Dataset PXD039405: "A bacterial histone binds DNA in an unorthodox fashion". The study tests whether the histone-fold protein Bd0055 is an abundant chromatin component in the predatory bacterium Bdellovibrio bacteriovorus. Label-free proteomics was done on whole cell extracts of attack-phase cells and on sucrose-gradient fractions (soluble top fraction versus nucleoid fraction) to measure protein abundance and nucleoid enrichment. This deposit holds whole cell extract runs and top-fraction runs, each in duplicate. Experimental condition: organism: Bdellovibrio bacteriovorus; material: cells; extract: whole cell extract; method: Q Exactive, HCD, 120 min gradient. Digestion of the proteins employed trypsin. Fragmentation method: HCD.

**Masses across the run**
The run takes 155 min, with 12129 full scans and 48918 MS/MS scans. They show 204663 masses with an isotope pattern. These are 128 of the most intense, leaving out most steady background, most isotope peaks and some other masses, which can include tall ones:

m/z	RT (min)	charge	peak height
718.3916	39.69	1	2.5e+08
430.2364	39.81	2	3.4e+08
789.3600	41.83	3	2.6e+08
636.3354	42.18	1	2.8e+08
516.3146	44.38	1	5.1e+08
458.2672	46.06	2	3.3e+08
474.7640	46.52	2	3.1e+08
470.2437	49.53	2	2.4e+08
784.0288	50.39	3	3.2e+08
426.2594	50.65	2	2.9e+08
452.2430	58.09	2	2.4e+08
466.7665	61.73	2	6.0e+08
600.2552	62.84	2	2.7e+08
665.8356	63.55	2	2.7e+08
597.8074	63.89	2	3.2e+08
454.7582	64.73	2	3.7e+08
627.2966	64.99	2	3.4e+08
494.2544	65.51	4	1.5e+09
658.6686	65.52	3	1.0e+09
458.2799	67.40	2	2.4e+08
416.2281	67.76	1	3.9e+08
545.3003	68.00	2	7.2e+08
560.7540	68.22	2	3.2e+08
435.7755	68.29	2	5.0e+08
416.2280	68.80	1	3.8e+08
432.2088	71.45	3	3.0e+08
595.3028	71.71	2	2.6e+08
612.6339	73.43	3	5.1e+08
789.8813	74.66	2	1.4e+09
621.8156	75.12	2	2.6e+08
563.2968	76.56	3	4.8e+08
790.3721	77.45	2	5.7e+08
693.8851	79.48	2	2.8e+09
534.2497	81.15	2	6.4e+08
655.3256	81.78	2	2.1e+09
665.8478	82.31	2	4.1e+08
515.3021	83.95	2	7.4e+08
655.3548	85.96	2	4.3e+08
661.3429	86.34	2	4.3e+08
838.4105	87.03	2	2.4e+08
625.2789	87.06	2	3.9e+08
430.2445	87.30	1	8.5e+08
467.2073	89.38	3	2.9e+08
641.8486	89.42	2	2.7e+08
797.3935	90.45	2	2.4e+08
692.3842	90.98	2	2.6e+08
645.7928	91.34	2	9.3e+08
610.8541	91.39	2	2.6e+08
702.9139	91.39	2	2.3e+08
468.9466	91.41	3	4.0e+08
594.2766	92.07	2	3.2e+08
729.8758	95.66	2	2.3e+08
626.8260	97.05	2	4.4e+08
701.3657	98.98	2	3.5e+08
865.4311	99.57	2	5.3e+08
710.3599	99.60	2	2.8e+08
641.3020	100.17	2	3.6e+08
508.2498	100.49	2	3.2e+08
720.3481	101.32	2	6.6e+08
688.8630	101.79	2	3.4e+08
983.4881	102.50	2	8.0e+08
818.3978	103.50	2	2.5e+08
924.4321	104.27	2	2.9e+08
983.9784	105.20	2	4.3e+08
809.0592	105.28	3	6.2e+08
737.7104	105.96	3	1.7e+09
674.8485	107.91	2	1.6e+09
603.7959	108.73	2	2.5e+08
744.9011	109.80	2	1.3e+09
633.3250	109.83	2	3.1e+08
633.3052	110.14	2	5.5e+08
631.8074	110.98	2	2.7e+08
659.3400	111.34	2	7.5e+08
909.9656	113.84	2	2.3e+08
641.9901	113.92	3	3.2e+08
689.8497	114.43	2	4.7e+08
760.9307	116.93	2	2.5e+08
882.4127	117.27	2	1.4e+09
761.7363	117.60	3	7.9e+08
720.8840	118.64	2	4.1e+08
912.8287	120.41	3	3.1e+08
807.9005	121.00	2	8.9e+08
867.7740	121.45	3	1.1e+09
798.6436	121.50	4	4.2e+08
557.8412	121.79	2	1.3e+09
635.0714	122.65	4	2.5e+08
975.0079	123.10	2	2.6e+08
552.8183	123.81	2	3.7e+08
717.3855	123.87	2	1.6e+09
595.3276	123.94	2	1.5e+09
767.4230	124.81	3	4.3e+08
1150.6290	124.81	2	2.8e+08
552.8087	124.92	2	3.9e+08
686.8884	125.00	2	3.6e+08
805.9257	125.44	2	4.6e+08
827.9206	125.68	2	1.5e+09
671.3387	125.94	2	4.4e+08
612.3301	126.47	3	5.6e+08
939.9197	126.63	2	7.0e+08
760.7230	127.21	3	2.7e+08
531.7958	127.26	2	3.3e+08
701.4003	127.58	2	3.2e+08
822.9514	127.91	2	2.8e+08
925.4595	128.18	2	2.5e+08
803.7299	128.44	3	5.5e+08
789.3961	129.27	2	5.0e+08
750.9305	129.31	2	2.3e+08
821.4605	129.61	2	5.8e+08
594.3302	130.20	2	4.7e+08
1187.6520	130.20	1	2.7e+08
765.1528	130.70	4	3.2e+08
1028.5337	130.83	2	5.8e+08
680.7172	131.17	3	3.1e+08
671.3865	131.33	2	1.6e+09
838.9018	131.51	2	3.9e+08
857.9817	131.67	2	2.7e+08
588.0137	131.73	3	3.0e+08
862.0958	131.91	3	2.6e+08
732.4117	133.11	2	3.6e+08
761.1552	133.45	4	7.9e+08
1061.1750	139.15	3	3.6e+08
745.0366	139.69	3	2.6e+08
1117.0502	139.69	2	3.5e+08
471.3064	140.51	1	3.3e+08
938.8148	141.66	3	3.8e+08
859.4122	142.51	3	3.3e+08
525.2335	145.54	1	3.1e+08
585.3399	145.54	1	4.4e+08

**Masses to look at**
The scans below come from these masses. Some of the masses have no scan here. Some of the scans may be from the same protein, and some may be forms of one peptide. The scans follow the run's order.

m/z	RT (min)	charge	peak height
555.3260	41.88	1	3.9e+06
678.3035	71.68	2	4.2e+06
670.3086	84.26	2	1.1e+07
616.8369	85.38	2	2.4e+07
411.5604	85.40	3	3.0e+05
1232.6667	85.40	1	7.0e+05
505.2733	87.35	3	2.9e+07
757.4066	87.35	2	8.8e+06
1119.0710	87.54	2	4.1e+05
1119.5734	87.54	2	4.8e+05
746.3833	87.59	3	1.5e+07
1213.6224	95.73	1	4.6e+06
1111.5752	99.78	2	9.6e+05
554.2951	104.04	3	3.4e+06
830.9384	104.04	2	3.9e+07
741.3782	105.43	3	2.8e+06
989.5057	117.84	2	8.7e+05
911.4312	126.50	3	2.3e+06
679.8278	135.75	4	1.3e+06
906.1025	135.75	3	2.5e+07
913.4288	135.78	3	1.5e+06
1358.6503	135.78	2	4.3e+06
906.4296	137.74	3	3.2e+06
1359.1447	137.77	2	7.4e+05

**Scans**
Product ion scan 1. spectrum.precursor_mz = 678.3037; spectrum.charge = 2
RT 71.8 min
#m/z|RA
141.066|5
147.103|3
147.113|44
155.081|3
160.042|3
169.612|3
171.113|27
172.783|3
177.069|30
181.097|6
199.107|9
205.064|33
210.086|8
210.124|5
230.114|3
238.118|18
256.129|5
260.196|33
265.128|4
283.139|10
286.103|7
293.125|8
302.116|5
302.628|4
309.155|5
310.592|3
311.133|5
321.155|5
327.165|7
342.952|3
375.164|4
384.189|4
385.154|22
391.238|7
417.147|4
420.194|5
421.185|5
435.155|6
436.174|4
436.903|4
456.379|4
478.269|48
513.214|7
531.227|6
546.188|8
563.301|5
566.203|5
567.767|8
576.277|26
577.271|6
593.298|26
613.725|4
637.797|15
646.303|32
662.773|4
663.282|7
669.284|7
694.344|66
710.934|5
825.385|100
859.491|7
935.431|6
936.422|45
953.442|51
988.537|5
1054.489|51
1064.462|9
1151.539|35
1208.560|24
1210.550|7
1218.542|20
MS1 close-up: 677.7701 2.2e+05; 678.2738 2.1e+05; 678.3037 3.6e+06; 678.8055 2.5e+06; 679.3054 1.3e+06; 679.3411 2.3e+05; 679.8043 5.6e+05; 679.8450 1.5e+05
Sequence: M(ox)GPTQMTDSMIK (confident, 99%)
Peak assignments:
825.385  y7
694.344  y6
1054.489  y9
953.442  y8
478.269  y4
936.422  y8-NH3
147.113  y1
1151.539  y10
260.196  y2
205.064  b2
646.303  precursor-CH4SO++
177.069  a2
171.113  internal-PT-CO
593.298  y5
576.277  y10++
1208.560  y11
385.154  b4-H2O
238.118  b3-CH4SO
199.107  internal-PT
567.767  y10-NH3++
513.214  b5-H2O
327.165  internal-PTQ
391.238  y3
935.431  y8-H2O
435.155  internal-MTDS
531.227  b5
181.097  internal-PT-H2O
141.066  b2-CH4SO
256.129  internal-GPT
302.116  b3
309.155  internal-PTQ-H2O
384.189  internal-GPTQ
230.114  internal-TQ
155.081  internal-GP

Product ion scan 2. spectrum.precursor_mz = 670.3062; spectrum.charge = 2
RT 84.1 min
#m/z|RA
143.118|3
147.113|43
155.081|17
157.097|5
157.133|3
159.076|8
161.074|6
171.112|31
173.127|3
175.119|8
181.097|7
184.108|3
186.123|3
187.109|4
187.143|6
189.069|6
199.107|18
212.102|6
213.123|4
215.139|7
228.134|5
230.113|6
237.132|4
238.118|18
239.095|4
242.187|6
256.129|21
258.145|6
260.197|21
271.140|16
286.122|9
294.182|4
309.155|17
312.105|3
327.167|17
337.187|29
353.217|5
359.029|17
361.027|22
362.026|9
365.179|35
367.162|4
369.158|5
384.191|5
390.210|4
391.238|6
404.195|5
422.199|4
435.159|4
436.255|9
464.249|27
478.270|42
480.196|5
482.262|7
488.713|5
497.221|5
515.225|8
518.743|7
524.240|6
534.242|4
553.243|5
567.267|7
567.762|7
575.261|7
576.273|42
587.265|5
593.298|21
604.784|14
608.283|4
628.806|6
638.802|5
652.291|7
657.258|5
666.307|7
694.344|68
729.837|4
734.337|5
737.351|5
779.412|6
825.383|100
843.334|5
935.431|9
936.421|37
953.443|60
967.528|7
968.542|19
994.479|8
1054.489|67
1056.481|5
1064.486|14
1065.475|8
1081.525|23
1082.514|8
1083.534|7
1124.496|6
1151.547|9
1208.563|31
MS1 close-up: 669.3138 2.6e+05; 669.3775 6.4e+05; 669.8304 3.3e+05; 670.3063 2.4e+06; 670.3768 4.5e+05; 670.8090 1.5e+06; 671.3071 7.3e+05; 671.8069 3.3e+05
Against scan 1, this peptide measures about 16.00 Da lighter. Recurring here: scan 1's y5, y6, y7, y8, y9, y10, y10++ and y11. Shifted by that mass: that scan's b2 to 189.069, b3 to 286.122, b5 to 515.225.
Sequence: MGPTQMTDSMIK (confident, 99%)
Peak assignments:
825.383  y7
694.344  y6
1054.489  y9
953.443  y8
147.113  y1
478.270  y4
576.273  y10++
936.421  y8-NH3
1208.563  y11
171.112  internal-PT-CO
256.129  internal-GPT
260.197  y2
593.298  y5
199.107  internal-PT
238.118  internal-GPT-H2O
327.167  internal-PTQ
309.155  internal-PTQ-H2O
155.081  internal-GP
604.784  y11++
935.431  y8-H2O
286.122  b3
1151.547  y10
515.225  b5
518.743  y9-H2O++
567.762  y10-NH3++
567.267  y10-H2O++
181.097  internal-PT-H2O
391.238  y3
161.074  a2
230.113  internal-TQ
189.069  b2
242.187  y2-H2O
212.102  internal-TQ-H2O
404.195  y7-H2O++
369.158  b4-H2O
497.221  b5-H2O

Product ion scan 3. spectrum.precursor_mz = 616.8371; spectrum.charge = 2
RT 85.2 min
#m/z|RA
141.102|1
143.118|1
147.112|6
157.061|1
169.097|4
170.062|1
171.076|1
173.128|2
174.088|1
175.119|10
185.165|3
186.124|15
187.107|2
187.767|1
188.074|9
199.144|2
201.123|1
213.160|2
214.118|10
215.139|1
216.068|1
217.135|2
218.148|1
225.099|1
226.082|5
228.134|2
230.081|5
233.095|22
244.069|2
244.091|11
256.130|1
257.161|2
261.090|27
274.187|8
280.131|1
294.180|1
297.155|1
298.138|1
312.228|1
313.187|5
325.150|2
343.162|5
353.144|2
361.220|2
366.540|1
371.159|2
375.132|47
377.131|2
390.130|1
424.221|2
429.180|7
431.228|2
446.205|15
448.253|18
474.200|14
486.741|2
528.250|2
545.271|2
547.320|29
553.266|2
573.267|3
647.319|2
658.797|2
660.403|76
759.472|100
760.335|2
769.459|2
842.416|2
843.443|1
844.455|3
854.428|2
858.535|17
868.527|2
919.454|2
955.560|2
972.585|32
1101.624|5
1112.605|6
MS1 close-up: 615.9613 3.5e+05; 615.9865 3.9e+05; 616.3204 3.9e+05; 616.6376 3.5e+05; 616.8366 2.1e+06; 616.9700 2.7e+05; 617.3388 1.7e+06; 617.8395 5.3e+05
Sequence: MENVVIVSSVR (confident, 99%)
Peak assignments:
759.472  y7
660.403  y6
375.132  b3
972.585  y9
547.320  y5
261.090  b2
233.095  a2
448.253  y4
858.535  y8
446.205  a4
186.124  internal-NV-CO
474.200  b4
244.091  internal-EN
175.119  y1
214.118  internal-NV
274.187  y2
343.162  internal-ENV
313.187  internal-NVV
226.082  internal-EN-H2O
1101.624  y10
169.097  internal-VS-H2O
185.165  internal-VI-CO
573.267  b5
361.220  y3
213.160  internal-VI
257.161  y2-NH3
187.107  internal-VS
545.271  a5
955.560  y9-NH3
431.228  y4-NH3
199.144  internal-VV
325.150  internal-ENV-H2O
312.228  internal-VVI

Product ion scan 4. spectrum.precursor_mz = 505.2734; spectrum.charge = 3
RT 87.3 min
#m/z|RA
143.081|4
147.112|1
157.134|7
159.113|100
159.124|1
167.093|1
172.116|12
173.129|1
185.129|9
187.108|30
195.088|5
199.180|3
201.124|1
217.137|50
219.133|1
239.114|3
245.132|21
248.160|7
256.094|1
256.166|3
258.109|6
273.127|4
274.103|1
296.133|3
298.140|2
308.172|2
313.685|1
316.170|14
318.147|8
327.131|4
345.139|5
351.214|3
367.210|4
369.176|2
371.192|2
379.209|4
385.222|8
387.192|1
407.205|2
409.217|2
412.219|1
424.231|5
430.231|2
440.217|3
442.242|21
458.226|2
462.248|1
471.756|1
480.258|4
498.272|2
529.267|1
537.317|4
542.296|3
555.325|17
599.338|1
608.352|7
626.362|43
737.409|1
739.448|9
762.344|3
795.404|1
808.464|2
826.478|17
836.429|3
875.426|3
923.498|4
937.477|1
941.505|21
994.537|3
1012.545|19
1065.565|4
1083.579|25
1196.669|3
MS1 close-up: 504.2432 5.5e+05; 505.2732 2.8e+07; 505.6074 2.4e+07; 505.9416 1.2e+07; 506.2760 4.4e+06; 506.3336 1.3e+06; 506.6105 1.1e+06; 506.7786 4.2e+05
Sequence: SVMLAADSIALGHTK (confident, 99%)
Peak assignments:
159.113  a2
217.137  internal-ML-CO
626.362  y6
187.108  b2
1083.579  y11
442.242  y4
245.132  internal-ML
941.505  y9
1012.545  y10
555.325  y5
826.478  y8
316.170  internal-MLA
739.448  y7
185.129  internal-LA
385.222  y3
318.147  b3
248.160  y2
157.134  internal-LA-CO
608.352  y6-H2O
258.109  internal-AAD
424.231  y4-H2O
195.088  internal-GH
345.139  internal-AADS
379.209  internal-ALGH
367.210  y3-H2O
1065.565  y11-H2O
537.317  y5-H2O
923.498  y9-H2O
143.081  internal-AA
256.166  internal-LAA
542.296  y11++
239.114  internal-HT
994.537  y10-H2O
1196.669  y12
308.172  internal-LGH
409.217  internal-LGHT
371.192  internal-LAAD
808.464  y8-H2O
274.103  internal-ADS
256.094  internal-ADS-H2O
201.124  internal-SI
313.685  y6++
173.129  internal-SI-CO
462.248  y9-H2O++
167.093  internal-GH-CO
147.112  y1

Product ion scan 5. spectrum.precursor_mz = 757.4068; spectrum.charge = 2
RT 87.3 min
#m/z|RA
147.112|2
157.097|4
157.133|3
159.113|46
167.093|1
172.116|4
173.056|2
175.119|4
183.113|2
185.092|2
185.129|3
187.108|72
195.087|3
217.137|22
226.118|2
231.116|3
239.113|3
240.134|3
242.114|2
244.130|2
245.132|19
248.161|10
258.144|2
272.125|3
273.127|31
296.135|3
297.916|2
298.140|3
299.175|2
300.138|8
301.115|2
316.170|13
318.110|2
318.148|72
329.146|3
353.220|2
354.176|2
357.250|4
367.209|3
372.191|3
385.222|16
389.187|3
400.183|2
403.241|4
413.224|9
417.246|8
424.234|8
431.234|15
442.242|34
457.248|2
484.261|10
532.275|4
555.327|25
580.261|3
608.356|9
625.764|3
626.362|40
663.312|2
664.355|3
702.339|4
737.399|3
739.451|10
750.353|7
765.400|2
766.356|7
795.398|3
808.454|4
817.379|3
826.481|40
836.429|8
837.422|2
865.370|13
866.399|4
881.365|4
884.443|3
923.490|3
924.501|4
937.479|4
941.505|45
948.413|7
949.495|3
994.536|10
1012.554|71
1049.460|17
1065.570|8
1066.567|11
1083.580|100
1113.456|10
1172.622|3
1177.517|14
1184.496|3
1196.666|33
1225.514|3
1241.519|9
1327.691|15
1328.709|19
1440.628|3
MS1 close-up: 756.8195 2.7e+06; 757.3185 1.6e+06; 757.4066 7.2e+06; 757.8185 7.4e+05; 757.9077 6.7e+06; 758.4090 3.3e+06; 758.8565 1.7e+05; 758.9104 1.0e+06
The same neutral mass as scan 4, at another charge and at about the same time. The peaks in common include scan 4's y5, y6, y7, y8, y9, y10, y11 and y12.
Sequence: SVMLAADSIALGHTK (confident, 99%)
Peak assignments:
1083.580  y11
318.148  b3
187.108  b2
1012.554  y10
159.113  a2
941.505  y9
626.362  y6
826.481  y8
442.242  y4
1196.666  y12
555.327  y5
217.137  internal-ML-CO
245.132  internal-ML
385.222  y3
1327.691  y13
431.234  b4
316.170  internal-MLA
1066.567  y11-NH3
739.451  y7
248.161  y2
994.536  y10-H2O
484.261  b5-H2O
608.356  y6-H2O
413.224  b4-H2O
424.234  y4-H2O
300.138  b3-H2O
1065.570  y11-H2O
403.241  a4
296.135  internal-GHT
185.129  internal-LA
195.087  internal-GH
367.209  y3-H2O
923.490  y9-H2O
231.116  internal-VM
664.355  y13++
157.133  internal-LA-CO
239.113  internal-HT
147.112  y1
167.093  internal-GH-CO
Probably mixed in: DGVGATM(ox)DSMDLER [z=2] - b2 173.056, y1 175.119, b3 272.125, b4 329.146, b5 400.183, y3 417.246, y4 532.275, y5 663.312, y7 865.370, y9 1113.456, y10 1184.496, y11 1241.519

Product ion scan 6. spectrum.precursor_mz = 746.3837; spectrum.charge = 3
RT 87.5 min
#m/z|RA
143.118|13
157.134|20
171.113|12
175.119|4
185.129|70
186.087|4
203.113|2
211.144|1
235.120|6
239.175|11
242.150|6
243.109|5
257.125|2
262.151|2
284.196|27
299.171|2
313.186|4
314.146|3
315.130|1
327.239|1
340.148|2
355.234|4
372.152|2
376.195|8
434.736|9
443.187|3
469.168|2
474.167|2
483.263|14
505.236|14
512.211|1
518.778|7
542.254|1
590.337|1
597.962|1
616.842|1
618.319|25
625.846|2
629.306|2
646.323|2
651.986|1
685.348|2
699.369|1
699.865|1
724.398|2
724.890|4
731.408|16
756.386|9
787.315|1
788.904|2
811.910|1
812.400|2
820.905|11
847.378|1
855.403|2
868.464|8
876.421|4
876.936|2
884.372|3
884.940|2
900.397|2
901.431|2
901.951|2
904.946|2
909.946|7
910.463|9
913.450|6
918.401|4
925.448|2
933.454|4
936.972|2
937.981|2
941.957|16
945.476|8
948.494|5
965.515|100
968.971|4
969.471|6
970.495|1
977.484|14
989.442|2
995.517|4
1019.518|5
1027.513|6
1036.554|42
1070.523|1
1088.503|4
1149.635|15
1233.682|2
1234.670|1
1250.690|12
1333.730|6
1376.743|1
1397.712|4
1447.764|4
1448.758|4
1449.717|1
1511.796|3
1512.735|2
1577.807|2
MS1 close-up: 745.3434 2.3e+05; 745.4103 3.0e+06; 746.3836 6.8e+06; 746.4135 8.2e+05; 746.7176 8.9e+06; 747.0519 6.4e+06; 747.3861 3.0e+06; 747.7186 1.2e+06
Sequence: IAVAGGQENM(ox)TLAPHLLENSR (confident, 99%)
Peak assignments:
965.515  y8
185.129  b2
1036.554  y9
284.196  b3
618.319  y5
157.134  a2
941.957  y17++
731.408  y6
1149.635  y10
977.484  y18++
483.263  y8++
505.236  y4
143.118  internal-AV-CO
1250.690  y11
171.113  internal-AV
820.905  y14++
434.736  y7++
756.386  y13++
868.464  y7
376.195  y3
945.476  y18-CH4SO++
518.778  y9++
242.150  internal-AVA
969.471  y18-NH3++ M+1
235.120  internal-PH
913.450  y16++
1333.730  y12-CH4SO
243.109  internal-GGQ
1019.518  y9-NH3
948.494  y8-NH3
186.087  internal-GQ
355.234  b4
968.971  y18-NH3++
1088.503  b11
175.119  y1
1448.758  y13-CH4SO M+1
933.454  y17-NH3++
876.421  y15-NH3++
1447.764  y13-CH4SO
1397.712  y12
314.146  internal-AGGQ
262.151  y2
625.846  y11++
299.171  internal-AVAG
904.946  y16-NH3++
788.904  y14-CH4SO++
812.400  y14-NH3++
884.940  y15++
372.152  internal-QEN
699.865  y12++ M+1
327.239  a4
315.130  internal-GQE
651.986  y18+++
699.369  y12++
616.842  y11-H2O++
811.910  y14-H2O++

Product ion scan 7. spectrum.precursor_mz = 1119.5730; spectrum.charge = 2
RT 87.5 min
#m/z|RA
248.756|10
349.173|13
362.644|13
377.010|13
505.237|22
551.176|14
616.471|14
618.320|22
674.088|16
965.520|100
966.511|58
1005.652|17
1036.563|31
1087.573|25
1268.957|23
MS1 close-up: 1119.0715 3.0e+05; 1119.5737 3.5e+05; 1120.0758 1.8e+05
Sequence: IAVAGGQENM(ox)TLAPHLLENSR at M+1 (tentative, 60%); else something else (tentative, 40%)
Peak assignments:
965.520  y8
1036.563  y9
505.237  y4
618.320  y5

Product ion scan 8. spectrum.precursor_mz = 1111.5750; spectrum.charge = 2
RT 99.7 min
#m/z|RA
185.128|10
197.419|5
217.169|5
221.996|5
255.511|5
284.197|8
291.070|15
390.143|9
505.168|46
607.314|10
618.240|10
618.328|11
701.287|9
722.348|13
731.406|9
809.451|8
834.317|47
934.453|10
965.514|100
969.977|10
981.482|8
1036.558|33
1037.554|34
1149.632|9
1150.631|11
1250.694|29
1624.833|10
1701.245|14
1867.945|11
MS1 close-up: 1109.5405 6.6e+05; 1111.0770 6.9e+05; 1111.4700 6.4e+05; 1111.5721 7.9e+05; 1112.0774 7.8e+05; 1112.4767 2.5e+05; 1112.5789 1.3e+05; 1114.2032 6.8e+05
Sequence: IAVAGGQENMTLAPHLLENSR at M+1 (leaning, 80%); else IAVAGGQ(deam)ENMTLAPHLLENSR (doubtful, 5%); else something else (doubtful, 15%)
Peak assignments for the leading candidate:
965.514  y8
1037.554  y9 M+1
1036.558  y9
1250.694  y11
1150.631  y10 M+1
618.328  y5
1624.833  y14
185.128  b2
1149.632  y10
731.406  y6
284.197  b3

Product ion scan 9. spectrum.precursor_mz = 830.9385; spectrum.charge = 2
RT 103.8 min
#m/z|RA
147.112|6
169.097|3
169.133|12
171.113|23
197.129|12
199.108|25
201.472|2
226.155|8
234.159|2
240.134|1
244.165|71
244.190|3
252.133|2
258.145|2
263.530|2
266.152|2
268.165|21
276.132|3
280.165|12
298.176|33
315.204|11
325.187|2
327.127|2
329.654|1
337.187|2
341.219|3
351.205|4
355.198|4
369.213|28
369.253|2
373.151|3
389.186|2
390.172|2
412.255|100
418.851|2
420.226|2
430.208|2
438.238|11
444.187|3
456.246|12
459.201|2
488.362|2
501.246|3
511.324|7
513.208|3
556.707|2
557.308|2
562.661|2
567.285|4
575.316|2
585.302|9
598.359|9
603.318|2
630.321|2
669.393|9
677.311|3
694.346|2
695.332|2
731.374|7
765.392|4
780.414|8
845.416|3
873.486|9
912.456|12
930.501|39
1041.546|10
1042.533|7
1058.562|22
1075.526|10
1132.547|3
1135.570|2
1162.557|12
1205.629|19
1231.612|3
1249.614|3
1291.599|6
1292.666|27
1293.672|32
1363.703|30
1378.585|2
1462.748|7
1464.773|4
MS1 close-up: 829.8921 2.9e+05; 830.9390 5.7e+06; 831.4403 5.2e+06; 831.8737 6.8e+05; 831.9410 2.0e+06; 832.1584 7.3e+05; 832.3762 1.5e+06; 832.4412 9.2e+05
Sequence: TPVASFQGGFASVPAPK (confident, 99%)
Peak assignments:
412.255  y4
244.165  y2
930.501  y10
298.176  b3
1293.672  y13 M+1
1363.703  y14
369.213  b4
1292.666  y13
199.108  b2
171.113  a2
1058.562  y11
268.165  internal-PVA
1205.629  y12
169.133  internal-PV-CO
280.165  b3-H2O
197.129  internal-PV
456.246  b5
438.238  b5-H2O
315.204  y3
1041.546  y11-NH3
598.359  y6
873.486  y9
669.393  y7
585.302  b6-H2O
226.155  y2-H2O
780.414  y16++
511.324  y5
731.374  b7
147.112  y1
355.198  internal-PVAS
351.205  b4-H2O
1132.547  b12-H2O
169.097  internal-PA
1231.612  b13-H2O
276.132  internal-FQ
845.416  b9
341.219  a4
1249.614  b13
575.316  a6
258.145  internal-VAS
630.321  internal-PVASFQ
603.318  b6
266.152  internal-PAP
240.134  internal-VAS-H2O
Probably mixed in: AGNEESYFAYQLDR [z=2] - y6 765.392, y7 912.456, y8 1075.526, y9 1162.557, y10 1291.599

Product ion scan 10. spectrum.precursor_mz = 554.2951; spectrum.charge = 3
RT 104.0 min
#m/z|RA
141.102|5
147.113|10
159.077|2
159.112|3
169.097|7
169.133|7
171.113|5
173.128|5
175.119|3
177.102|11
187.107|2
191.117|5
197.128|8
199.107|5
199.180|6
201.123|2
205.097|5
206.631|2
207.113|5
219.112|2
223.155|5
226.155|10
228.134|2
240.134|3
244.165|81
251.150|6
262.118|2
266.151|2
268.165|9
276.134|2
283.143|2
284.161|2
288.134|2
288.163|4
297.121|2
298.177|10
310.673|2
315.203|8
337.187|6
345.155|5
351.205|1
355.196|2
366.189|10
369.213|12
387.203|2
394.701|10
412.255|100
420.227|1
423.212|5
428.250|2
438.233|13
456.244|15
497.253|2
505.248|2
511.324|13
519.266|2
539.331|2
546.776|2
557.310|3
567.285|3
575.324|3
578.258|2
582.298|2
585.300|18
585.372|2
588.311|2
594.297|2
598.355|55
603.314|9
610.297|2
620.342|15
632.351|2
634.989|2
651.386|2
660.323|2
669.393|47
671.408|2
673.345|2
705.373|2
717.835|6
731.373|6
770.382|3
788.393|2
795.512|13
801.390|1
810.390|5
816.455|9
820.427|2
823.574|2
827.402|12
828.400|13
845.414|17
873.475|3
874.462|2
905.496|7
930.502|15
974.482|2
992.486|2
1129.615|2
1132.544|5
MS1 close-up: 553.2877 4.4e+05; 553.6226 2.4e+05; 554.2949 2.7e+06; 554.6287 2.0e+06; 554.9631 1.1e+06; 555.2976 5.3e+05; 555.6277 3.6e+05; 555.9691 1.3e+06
The same neutral mass as scan 9, at another charge and at about the same time. Shared peaks include scan 9's y2, y3, y4, y5, y6, y7, y9 and y10.
Sequence: TPVASFQGGFASVPAPK (confident, 99%)
Peak assignments:
412.255  y4
244.165  y2
598.355  y6
669.393  y7
585.300  b6-H2O
845.414  b9
456.244  b5
930.502  y10
511.324  y5
828.400  b9-H2O M+1
438.233  b5-H2O
827.402  b9-H2O
369.213  b4
177.102  internal-GF-CO
226.155  y2-H2O
298.177  b3
147.113  y1
816.455  y8
603.314  b6
268.165  internal-PVA
315.203  y3
197.128  internal-PV
169.097  internal-PA
169.133  internal-PV-CO
731.373  b7
191.117  internal-FA-CO
171.113  a2
199.107  b2
141.102  internal-PA-CO
205.097  internal-GF
1132.544  b12-H2O
873.475  y9
159.112  internal-SV-CO
770.382  b8-H2O
262.118  internal-GGF
284.161  internal-SVP
992.486  b10
276.134  internal-FQ
355.196  internal-PVAS
428.250  a5
219.112  internal-FA
673.345  y14-H2O++
788.393  b8
159.077  internal-AS
651.386  y7-H2O
206.631  y4++
266.151  internal-PAP
187.107  internal-SV
351.205  b4-H2O

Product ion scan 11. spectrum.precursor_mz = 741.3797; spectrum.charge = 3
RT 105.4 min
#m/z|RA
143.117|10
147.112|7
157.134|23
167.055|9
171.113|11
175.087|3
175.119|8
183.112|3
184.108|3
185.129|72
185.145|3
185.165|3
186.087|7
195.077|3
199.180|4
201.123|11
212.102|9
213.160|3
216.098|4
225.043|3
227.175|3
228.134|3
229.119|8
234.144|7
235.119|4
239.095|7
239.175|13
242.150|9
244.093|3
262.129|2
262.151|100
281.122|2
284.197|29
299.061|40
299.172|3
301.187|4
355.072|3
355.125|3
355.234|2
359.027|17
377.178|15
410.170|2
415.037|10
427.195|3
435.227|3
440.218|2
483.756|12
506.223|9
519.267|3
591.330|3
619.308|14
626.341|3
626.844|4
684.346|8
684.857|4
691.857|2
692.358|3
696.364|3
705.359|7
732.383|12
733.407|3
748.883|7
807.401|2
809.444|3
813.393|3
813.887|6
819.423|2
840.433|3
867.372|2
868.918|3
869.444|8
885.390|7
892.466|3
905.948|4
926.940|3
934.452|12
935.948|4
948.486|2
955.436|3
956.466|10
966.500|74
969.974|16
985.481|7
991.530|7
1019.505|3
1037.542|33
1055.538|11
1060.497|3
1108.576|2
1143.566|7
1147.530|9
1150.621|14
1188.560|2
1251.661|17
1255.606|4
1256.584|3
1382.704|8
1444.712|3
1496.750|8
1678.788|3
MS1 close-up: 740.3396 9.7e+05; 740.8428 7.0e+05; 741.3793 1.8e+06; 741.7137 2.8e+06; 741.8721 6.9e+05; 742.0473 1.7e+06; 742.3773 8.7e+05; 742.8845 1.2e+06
Relative to scan 6, this peptide measures about 15.01 Da lighter. Shared peaks include that scan's b2, b3, b4, y1 and y2. Moved by the same mass, divided by the ion's charge: that scan's y12 to 1382.704, y12++ to 691.857, y13++ to 748.883, y14++ to 813.393, y16++ to 905.948.
Sequence: IAVAGGQENMTLAPHLLEN(deam)SR (confident, 99%)
Peak assignments:
262.151  y2
966.500  y8
185.129  b2
1037.542  y9
284.197  b3
157.134  a2
1251.661  y11
969.974  y18++
377.178  y3
619.308  y5
1150.621  y10
483.756  y8++
934.452  y17++
732.383  y6
171.113  internal-AV
143.117  internal-AV-CO
506.223  y4
242.150  internal-AVA
1382.704  y12
1496.750  y13
869.444  y7
175.119  y1
705.359  internal-PHLLEN(deam)
186.087  internal-GQ
748.883  y13++
626.844  y11++ M+1
199.180  internal-LL-CO
905.948  y16++
235.119  internal-PH
216.098  internal-EN-CO
435.227  y7++
692.358  y12++ M+1
244.093  internal-EN
626.341  y11++
299.172  internal-AVAG
1019.505  y19++
868.918  y15-NH3++
813.393  y14++
228.134  internal-VAG
227.175  internal-LL
840.433  b9
519.267  y9++
948.486  y8-H2O
355.234  b4
691.857  y12++

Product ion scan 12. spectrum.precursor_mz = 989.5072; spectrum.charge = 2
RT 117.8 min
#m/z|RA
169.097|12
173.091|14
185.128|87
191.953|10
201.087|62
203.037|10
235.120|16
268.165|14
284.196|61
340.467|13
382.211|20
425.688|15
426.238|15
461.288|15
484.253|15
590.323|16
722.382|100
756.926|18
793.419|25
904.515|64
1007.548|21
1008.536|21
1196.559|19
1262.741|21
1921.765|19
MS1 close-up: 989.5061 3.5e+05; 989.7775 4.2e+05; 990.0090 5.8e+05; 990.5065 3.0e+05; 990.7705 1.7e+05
Compared with scan 11, the neutral mass is about 244.12 Da lighter. Shared peaks include scan 11's b2 and b3. Shifted by that mass: that scan's y8 to 722.382 (y6 here), y9 to 793.419 (y7 here), y11 to 1007.548 (y9 here).
Sequence: IAVAGGQENMTLAPHLLEN (fairly confident, 90%)
Peak assignments:
722.382  y6
185.128  b2
284.196  b3
793.419  y7
1007.548  y9
235.120  internal-PH
461.288  internal-PHLL
169.097  internal-AP

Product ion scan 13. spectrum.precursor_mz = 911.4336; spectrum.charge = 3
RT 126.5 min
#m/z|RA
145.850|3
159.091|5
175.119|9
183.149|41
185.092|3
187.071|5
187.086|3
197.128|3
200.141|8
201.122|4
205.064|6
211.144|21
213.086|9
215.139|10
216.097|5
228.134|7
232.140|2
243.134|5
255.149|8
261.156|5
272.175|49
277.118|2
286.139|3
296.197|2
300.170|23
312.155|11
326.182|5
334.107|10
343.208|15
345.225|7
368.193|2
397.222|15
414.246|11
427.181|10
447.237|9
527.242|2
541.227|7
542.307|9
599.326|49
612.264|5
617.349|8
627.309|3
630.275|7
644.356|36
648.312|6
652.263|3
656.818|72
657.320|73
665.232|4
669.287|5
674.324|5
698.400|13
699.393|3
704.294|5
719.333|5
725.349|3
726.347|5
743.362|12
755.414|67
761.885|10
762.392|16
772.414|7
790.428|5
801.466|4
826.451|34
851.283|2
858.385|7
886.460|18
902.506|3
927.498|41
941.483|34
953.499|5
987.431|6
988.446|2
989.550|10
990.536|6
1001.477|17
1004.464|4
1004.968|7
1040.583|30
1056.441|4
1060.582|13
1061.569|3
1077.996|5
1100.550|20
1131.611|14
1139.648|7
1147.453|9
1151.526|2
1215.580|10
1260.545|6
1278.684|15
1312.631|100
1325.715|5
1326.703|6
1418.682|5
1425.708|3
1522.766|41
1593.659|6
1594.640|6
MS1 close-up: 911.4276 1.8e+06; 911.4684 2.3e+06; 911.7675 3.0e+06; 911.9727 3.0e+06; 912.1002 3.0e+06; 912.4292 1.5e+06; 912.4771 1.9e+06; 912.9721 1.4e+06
Sequence: AGVSADEIDEC(cam)IM(ox)GEVLTAGVGQAPAR (confident, 99%)
Peak assignments:
755.414  y8
599.326  y6
927.498  y10
826.451  y9
1040.583  y11
300.170  y6++
397.222  y4-NH3
343.208  y3
698.400  y7
743.362  b8
414.246  y4
334.107  internal-M(ox)GE
175.119  y1
1147.453  b11
542.307  y5
200.141  a3
1139.648  y12
630.275  b7
228.134  b3
858.385  b9
1260.545  b12
1593.659  b15
987.431  b10
1325.715  y14
612.264  b7-H2O
326.182  y3-NH3
725.349  b8-H2O
286.139  internal-GEV
368.193  b5-H2O
Probably mixed in: WIPIPDVDNQPAMGLR [z=2] - y3 345.225, y6 644.356, y7 772.414, y8 886.460, y9 1001.477, y10 1100.550, y11 1215.580, y12 1312.631, y13 1425.708, y14 1522.766

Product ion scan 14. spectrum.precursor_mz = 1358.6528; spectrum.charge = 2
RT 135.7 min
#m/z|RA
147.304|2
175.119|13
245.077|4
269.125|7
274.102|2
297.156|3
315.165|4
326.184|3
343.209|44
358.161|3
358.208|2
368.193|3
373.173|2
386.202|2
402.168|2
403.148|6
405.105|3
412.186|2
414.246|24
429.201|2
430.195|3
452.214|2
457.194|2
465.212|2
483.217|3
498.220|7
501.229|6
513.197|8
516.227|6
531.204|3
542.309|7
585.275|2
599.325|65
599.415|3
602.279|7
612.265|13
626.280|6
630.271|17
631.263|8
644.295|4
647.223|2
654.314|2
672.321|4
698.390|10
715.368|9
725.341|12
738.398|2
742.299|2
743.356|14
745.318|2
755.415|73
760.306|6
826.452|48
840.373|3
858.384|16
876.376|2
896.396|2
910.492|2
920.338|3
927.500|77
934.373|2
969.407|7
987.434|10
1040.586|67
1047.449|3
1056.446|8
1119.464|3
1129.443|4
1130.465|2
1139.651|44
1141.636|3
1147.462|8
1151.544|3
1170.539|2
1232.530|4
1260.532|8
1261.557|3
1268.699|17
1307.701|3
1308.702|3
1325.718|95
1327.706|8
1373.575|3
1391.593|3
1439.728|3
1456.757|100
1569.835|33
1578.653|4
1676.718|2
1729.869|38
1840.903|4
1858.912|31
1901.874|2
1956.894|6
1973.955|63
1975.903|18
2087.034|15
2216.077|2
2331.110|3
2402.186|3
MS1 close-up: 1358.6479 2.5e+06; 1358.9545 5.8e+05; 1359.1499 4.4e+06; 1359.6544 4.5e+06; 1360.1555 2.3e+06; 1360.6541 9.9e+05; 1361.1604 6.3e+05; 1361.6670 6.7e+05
Against scan 13, this peptide measures about 15.99 Da lighter. Recurring here: scan 13's y6, y7, y8, y9, y10, y11, y12 and y14.
Sequence: AGVSADEIDEC(cam)IMGEVLTAGVGQAPAR (confident, 99%)
Peak assignments:
1456.757  y15
1325.718  y14
927.500  y10
755.415  y8
1040.586  y11
599.325  y6
1973.955  y19
826.452  y9
343.209  y3
1139.651  y12
1729.869  y17
1569.835  y16
1858.912  y18
414.246  y4
1268.699  y13
630.271  b7
858.384  b9
2087.034  y20
743.356  b8
612.265  b7-H2O
175.119  y1
725.341  b8-H2O
698.390  y7
987.434  b10
1260.532  b12
1147.462  b11
969.407  b10-H2O
542.309  y5
602.279  a7
403.148  internal-SADE
501.229  b6
1956.894  y19-NH3
245.077  internal-DE
1129.443  b11-H2O
1840.903  y18-H2O
315.165  b4
326.184  y3-NH3
405.105  internal-DEC(cam)
2331.110  y22
840.373  b9-H2O
483.217  b6-H2O
368.193  b5-H2O
1308.702  y14-NH3
1439.728  y15-NH3
1307.701  y14-H2O
1119.464  a11
297.156  b4-H2O
1373.575  b13-H2O
358.161  internal-DEI
1391.593  b13
2216.077  y21
274.102  internal-SAD
358.208  a5
386.202  b5
1676.718  b16
738.398  y8-NH3
373.173  internal-VSAD
429.201  internal-ADEI

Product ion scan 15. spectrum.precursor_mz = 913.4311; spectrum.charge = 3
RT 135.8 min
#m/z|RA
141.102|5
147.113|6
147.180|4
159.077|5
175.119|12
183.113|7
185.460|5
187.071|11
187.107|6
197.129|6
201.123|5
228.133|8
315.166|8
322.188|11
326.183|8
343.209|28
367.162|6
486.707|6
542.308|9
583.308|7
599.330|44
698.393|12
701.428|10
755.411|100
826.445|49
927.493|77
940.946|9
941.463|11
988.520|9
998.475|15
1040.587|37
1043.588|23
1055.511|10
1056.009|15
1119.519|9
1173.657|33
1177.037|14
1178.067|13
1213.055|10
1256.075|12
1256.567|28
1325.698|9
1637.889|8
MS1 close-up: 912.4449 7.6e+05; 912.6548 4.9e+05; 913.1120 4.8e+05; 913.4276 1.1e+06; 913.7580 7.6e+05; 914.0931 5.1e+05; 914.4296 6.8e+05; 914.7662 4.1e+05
Against scan 14, this peptide measures about 21.98 Da heavier. Recurring here: scan 14's y5, y6, y7, y8, y9, y10, y11 and y14.
Sequence: AGVSADEIDEC(cam)IMGEVLTAGVGQAPAR plus a sodium ion in place of a proton (+21.982 Da), site not determined (fairly confident, 90%)
Peak assignments:
755.411  y8
927.493  y10
826.445  y9
599.330  y6
1040.587  y11
343.209  y3
1256.567  y24++ M+1
998.475  y19++
1177.037  y22++
698.393  y7
1256.075  y24++
175.119  y1
187.071  internal-AD
542.308  y5
1119.519  y21++
1325.698  y14
940.946  y18++
315.166  b4
228.133  b3
326.183  y3-NH3
187.107  internal-VS
159.077  internal-SA

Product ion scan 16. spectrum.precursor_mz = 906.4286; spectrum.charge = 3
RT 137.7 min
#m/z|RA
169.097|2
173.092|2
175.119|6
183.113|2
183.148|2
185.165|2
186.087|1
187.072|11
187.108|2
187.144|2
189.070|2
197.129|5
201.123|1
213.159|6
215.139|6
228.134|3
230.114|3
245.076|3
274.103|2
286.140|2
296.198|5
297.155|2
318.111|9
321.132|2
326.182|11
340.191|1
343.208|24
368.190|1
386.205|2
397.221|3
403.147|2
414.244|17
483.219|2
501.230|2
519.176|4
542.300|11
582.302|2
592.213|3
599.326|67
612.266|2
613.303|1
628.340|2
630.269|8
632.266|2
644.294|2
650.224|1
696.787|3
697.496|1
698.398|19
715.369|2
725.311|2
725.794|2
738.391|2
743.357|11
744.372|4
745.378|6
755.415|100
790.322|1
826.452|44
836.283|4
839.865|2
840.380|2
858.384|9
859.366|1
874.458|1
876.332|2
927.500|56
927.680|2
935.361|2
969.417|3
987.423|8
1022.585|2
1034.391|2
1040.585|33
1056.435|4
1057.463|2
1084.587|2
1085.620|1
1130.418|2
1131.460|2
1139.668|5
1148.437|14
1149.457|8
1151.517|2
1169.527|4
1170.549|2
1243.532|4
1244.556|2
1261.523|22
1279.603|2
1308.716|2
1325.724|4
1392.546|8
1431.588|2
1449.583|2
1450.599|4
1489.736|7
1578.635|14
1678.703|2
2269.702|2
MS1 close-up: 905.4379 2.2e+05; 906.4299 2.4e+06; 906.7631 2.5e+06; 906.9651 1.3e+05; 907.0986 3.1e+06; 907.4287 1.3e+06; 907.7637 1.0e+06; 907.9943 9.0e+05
Sequence: AGVSADEIDEC(cam)IMGEVLTAGVGQAPAR at M+1 (fairly confident, 90%)
Peak assignments:
755.415  y8
599.326  y6
927.500  y10
826.452  y9
1040.585  y11
343.208  y3
698.398  y7
414.244  y4
187.072  internal-AD
542.300  y5
326.182  y3-NH3
743.357  b8
858.384  b9
318.111  internal-MGE
987.423  b10
630.269  b7
175.119  y1
213.159  internal-VL
215.139  internal-LT
197.129  internal-LT-H2O
1325.724  y14
228.134  b3
969.417  b10-H2O
397.221  y4-NH3
245.076  internal-DE
230.114  internal-TAG
386.205  b5
501.230  b6
169.097  internal-AP
173.092  internal-TA
738.391  y8-NH3
185.165  internal-VL-CO
286.140  internal-GEV
274.103  internal-SAD
403.147  internal-SADE
582.302  y6-NH3
189.070  internal-MG
612.266  b7-H2O
840.380  b9-H2O
187.144  internal-LT-CO
187.108  internal-VS
297.155  b4-H2O
483.219  b6-H2O
368.190  b5-H2O
186.087  internal-GQ

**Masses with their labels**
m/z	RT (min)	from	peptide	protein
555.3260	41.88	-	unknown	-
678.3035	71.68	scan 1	M(ox)GPTQMTDSMIK	Probable acetyl-CoA acetyltransferase (Q6MLB9)
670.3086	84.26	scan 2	MGPTQMTDSMIK	Probable acetyl-CoA acetyltransferase (Q6MLB9)
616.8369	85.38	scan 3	MENVVIVSSVR	Probable acetyl-CoA acetyltransferase (Q6MLB9)
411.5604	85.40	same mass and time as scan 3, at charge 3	MENVVIVSSVR	Probable acetyl-CoA acetyltransferase (Q6MLB9)
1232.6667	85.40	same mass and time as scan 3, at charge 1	MENVVIVSSVR	Probable acetyl-CoA acetyltransferase (Q6MLB9)
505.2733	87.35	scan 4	SVMLAADSIALGHTK	Probable acetyl-CoA acetyltransferase (Q6MLB9)
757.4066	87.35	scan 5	SVMLAADSIALGHTK	Probable acetyl-CoA acetyltransferase (Q6MLB9)
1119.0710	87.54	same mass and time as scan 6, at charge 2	IAVAGGQENM(ox)TLAPHLLENSR	Probable acetyl-CoA acetyltransferase (Q6MLB9)
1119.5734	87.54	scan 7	IAVAGGQENM(ox)TLAPHLLENSR at M+1 (uncertain)	Probable acetyl-CoA acetyltransferase (Q6MLB9), if the peptide is right
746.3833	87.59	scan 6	IAVAGGQENM(ox)TLAPHLLENSR	Probable acetyl-CoA acetyltransferase (Q6MLB9)
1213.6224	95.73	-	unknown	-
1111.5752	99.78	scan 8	IAVAGGQENMTLAPHLLENSR at M+1 (uncertain)	Probable acetyl-CoA acetyltransferase (Q6MLB9)
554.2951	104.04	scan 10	TPVASFQGGFASVPAPK	Probable acetyl-CoA acetyltransferase (Q6MLB9)
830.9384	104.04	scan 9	TPVASFQGGFASVPAPK	Probable acetyl-CoA acetyltransferase (Q6MLB9)
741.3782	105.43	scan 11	IAVAGGQENMTLAPHLLEN(deam)SR	Probable acetyl-CoA acetyltransferase (Q6MLB9)
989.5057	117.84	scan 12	IAVAGGQENMTLAPHLLEN	Probable acetyl-CoA acetyltransferase (Q6MLB9)
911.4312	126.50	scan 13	AGVSADEIDEC(cam)IM(ox)GEVLTAGVGQAPAR	Probable acetyl-CoA acetyltransferase (Q6MLB9)
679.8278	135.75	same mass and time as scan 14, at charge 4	AGVSADEIDEC(cam)IMGEVLTAGVGQAPAR	Probable acetyl-CoA acetyltransferase (Q6MLB9)
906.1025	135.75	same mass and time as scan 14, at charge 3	AGVSADEIDEC(cam)IMGEVLTAGVGQAPAR	Probable acetyl-CoA acetyltransferase (Q6MLB9)
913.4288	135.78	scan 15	AGVSADEIDEC(cam)IMGEVLTAGVGQAPAR plus a sodium ion in place of a proton (+21.982 Da), site not determined	Probable acetyl-CoA acetyltransferase (Q6MLB9)
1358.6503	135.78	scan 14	AGVSADEIDEC(cam)IMGEVLTAGVGQAPAR	Probable acetyl-CoA acetyltransferase (Q6MLB9)
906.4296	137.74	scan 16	AGVSADEIDEC(cam)IMGEVLTAGVGQAPAR at M+1	Probable acetyl-CoA acetyltransferase (Q6MLB9)
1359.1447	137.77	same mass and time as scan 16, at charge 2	AGVSADEIDEC(cam)IMGEVLTAGVGQAPAR at M+1	Probable acetyl-CoA acetyltransferase (Q6MLB9)

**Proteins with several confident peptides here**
- Scans 1, 2, 3, 4, 5, 6, 8, 9, 10, 11, 12, 13, 14, 15 and 16: 7 peptides of Probable acetyl-CoA acetyltransferase (Bd2095, Q6MLB9). These scans cover residues 1-28, 41-67, 94-129 and 134-145 of its 391 residues. Scan 7 may belong here too.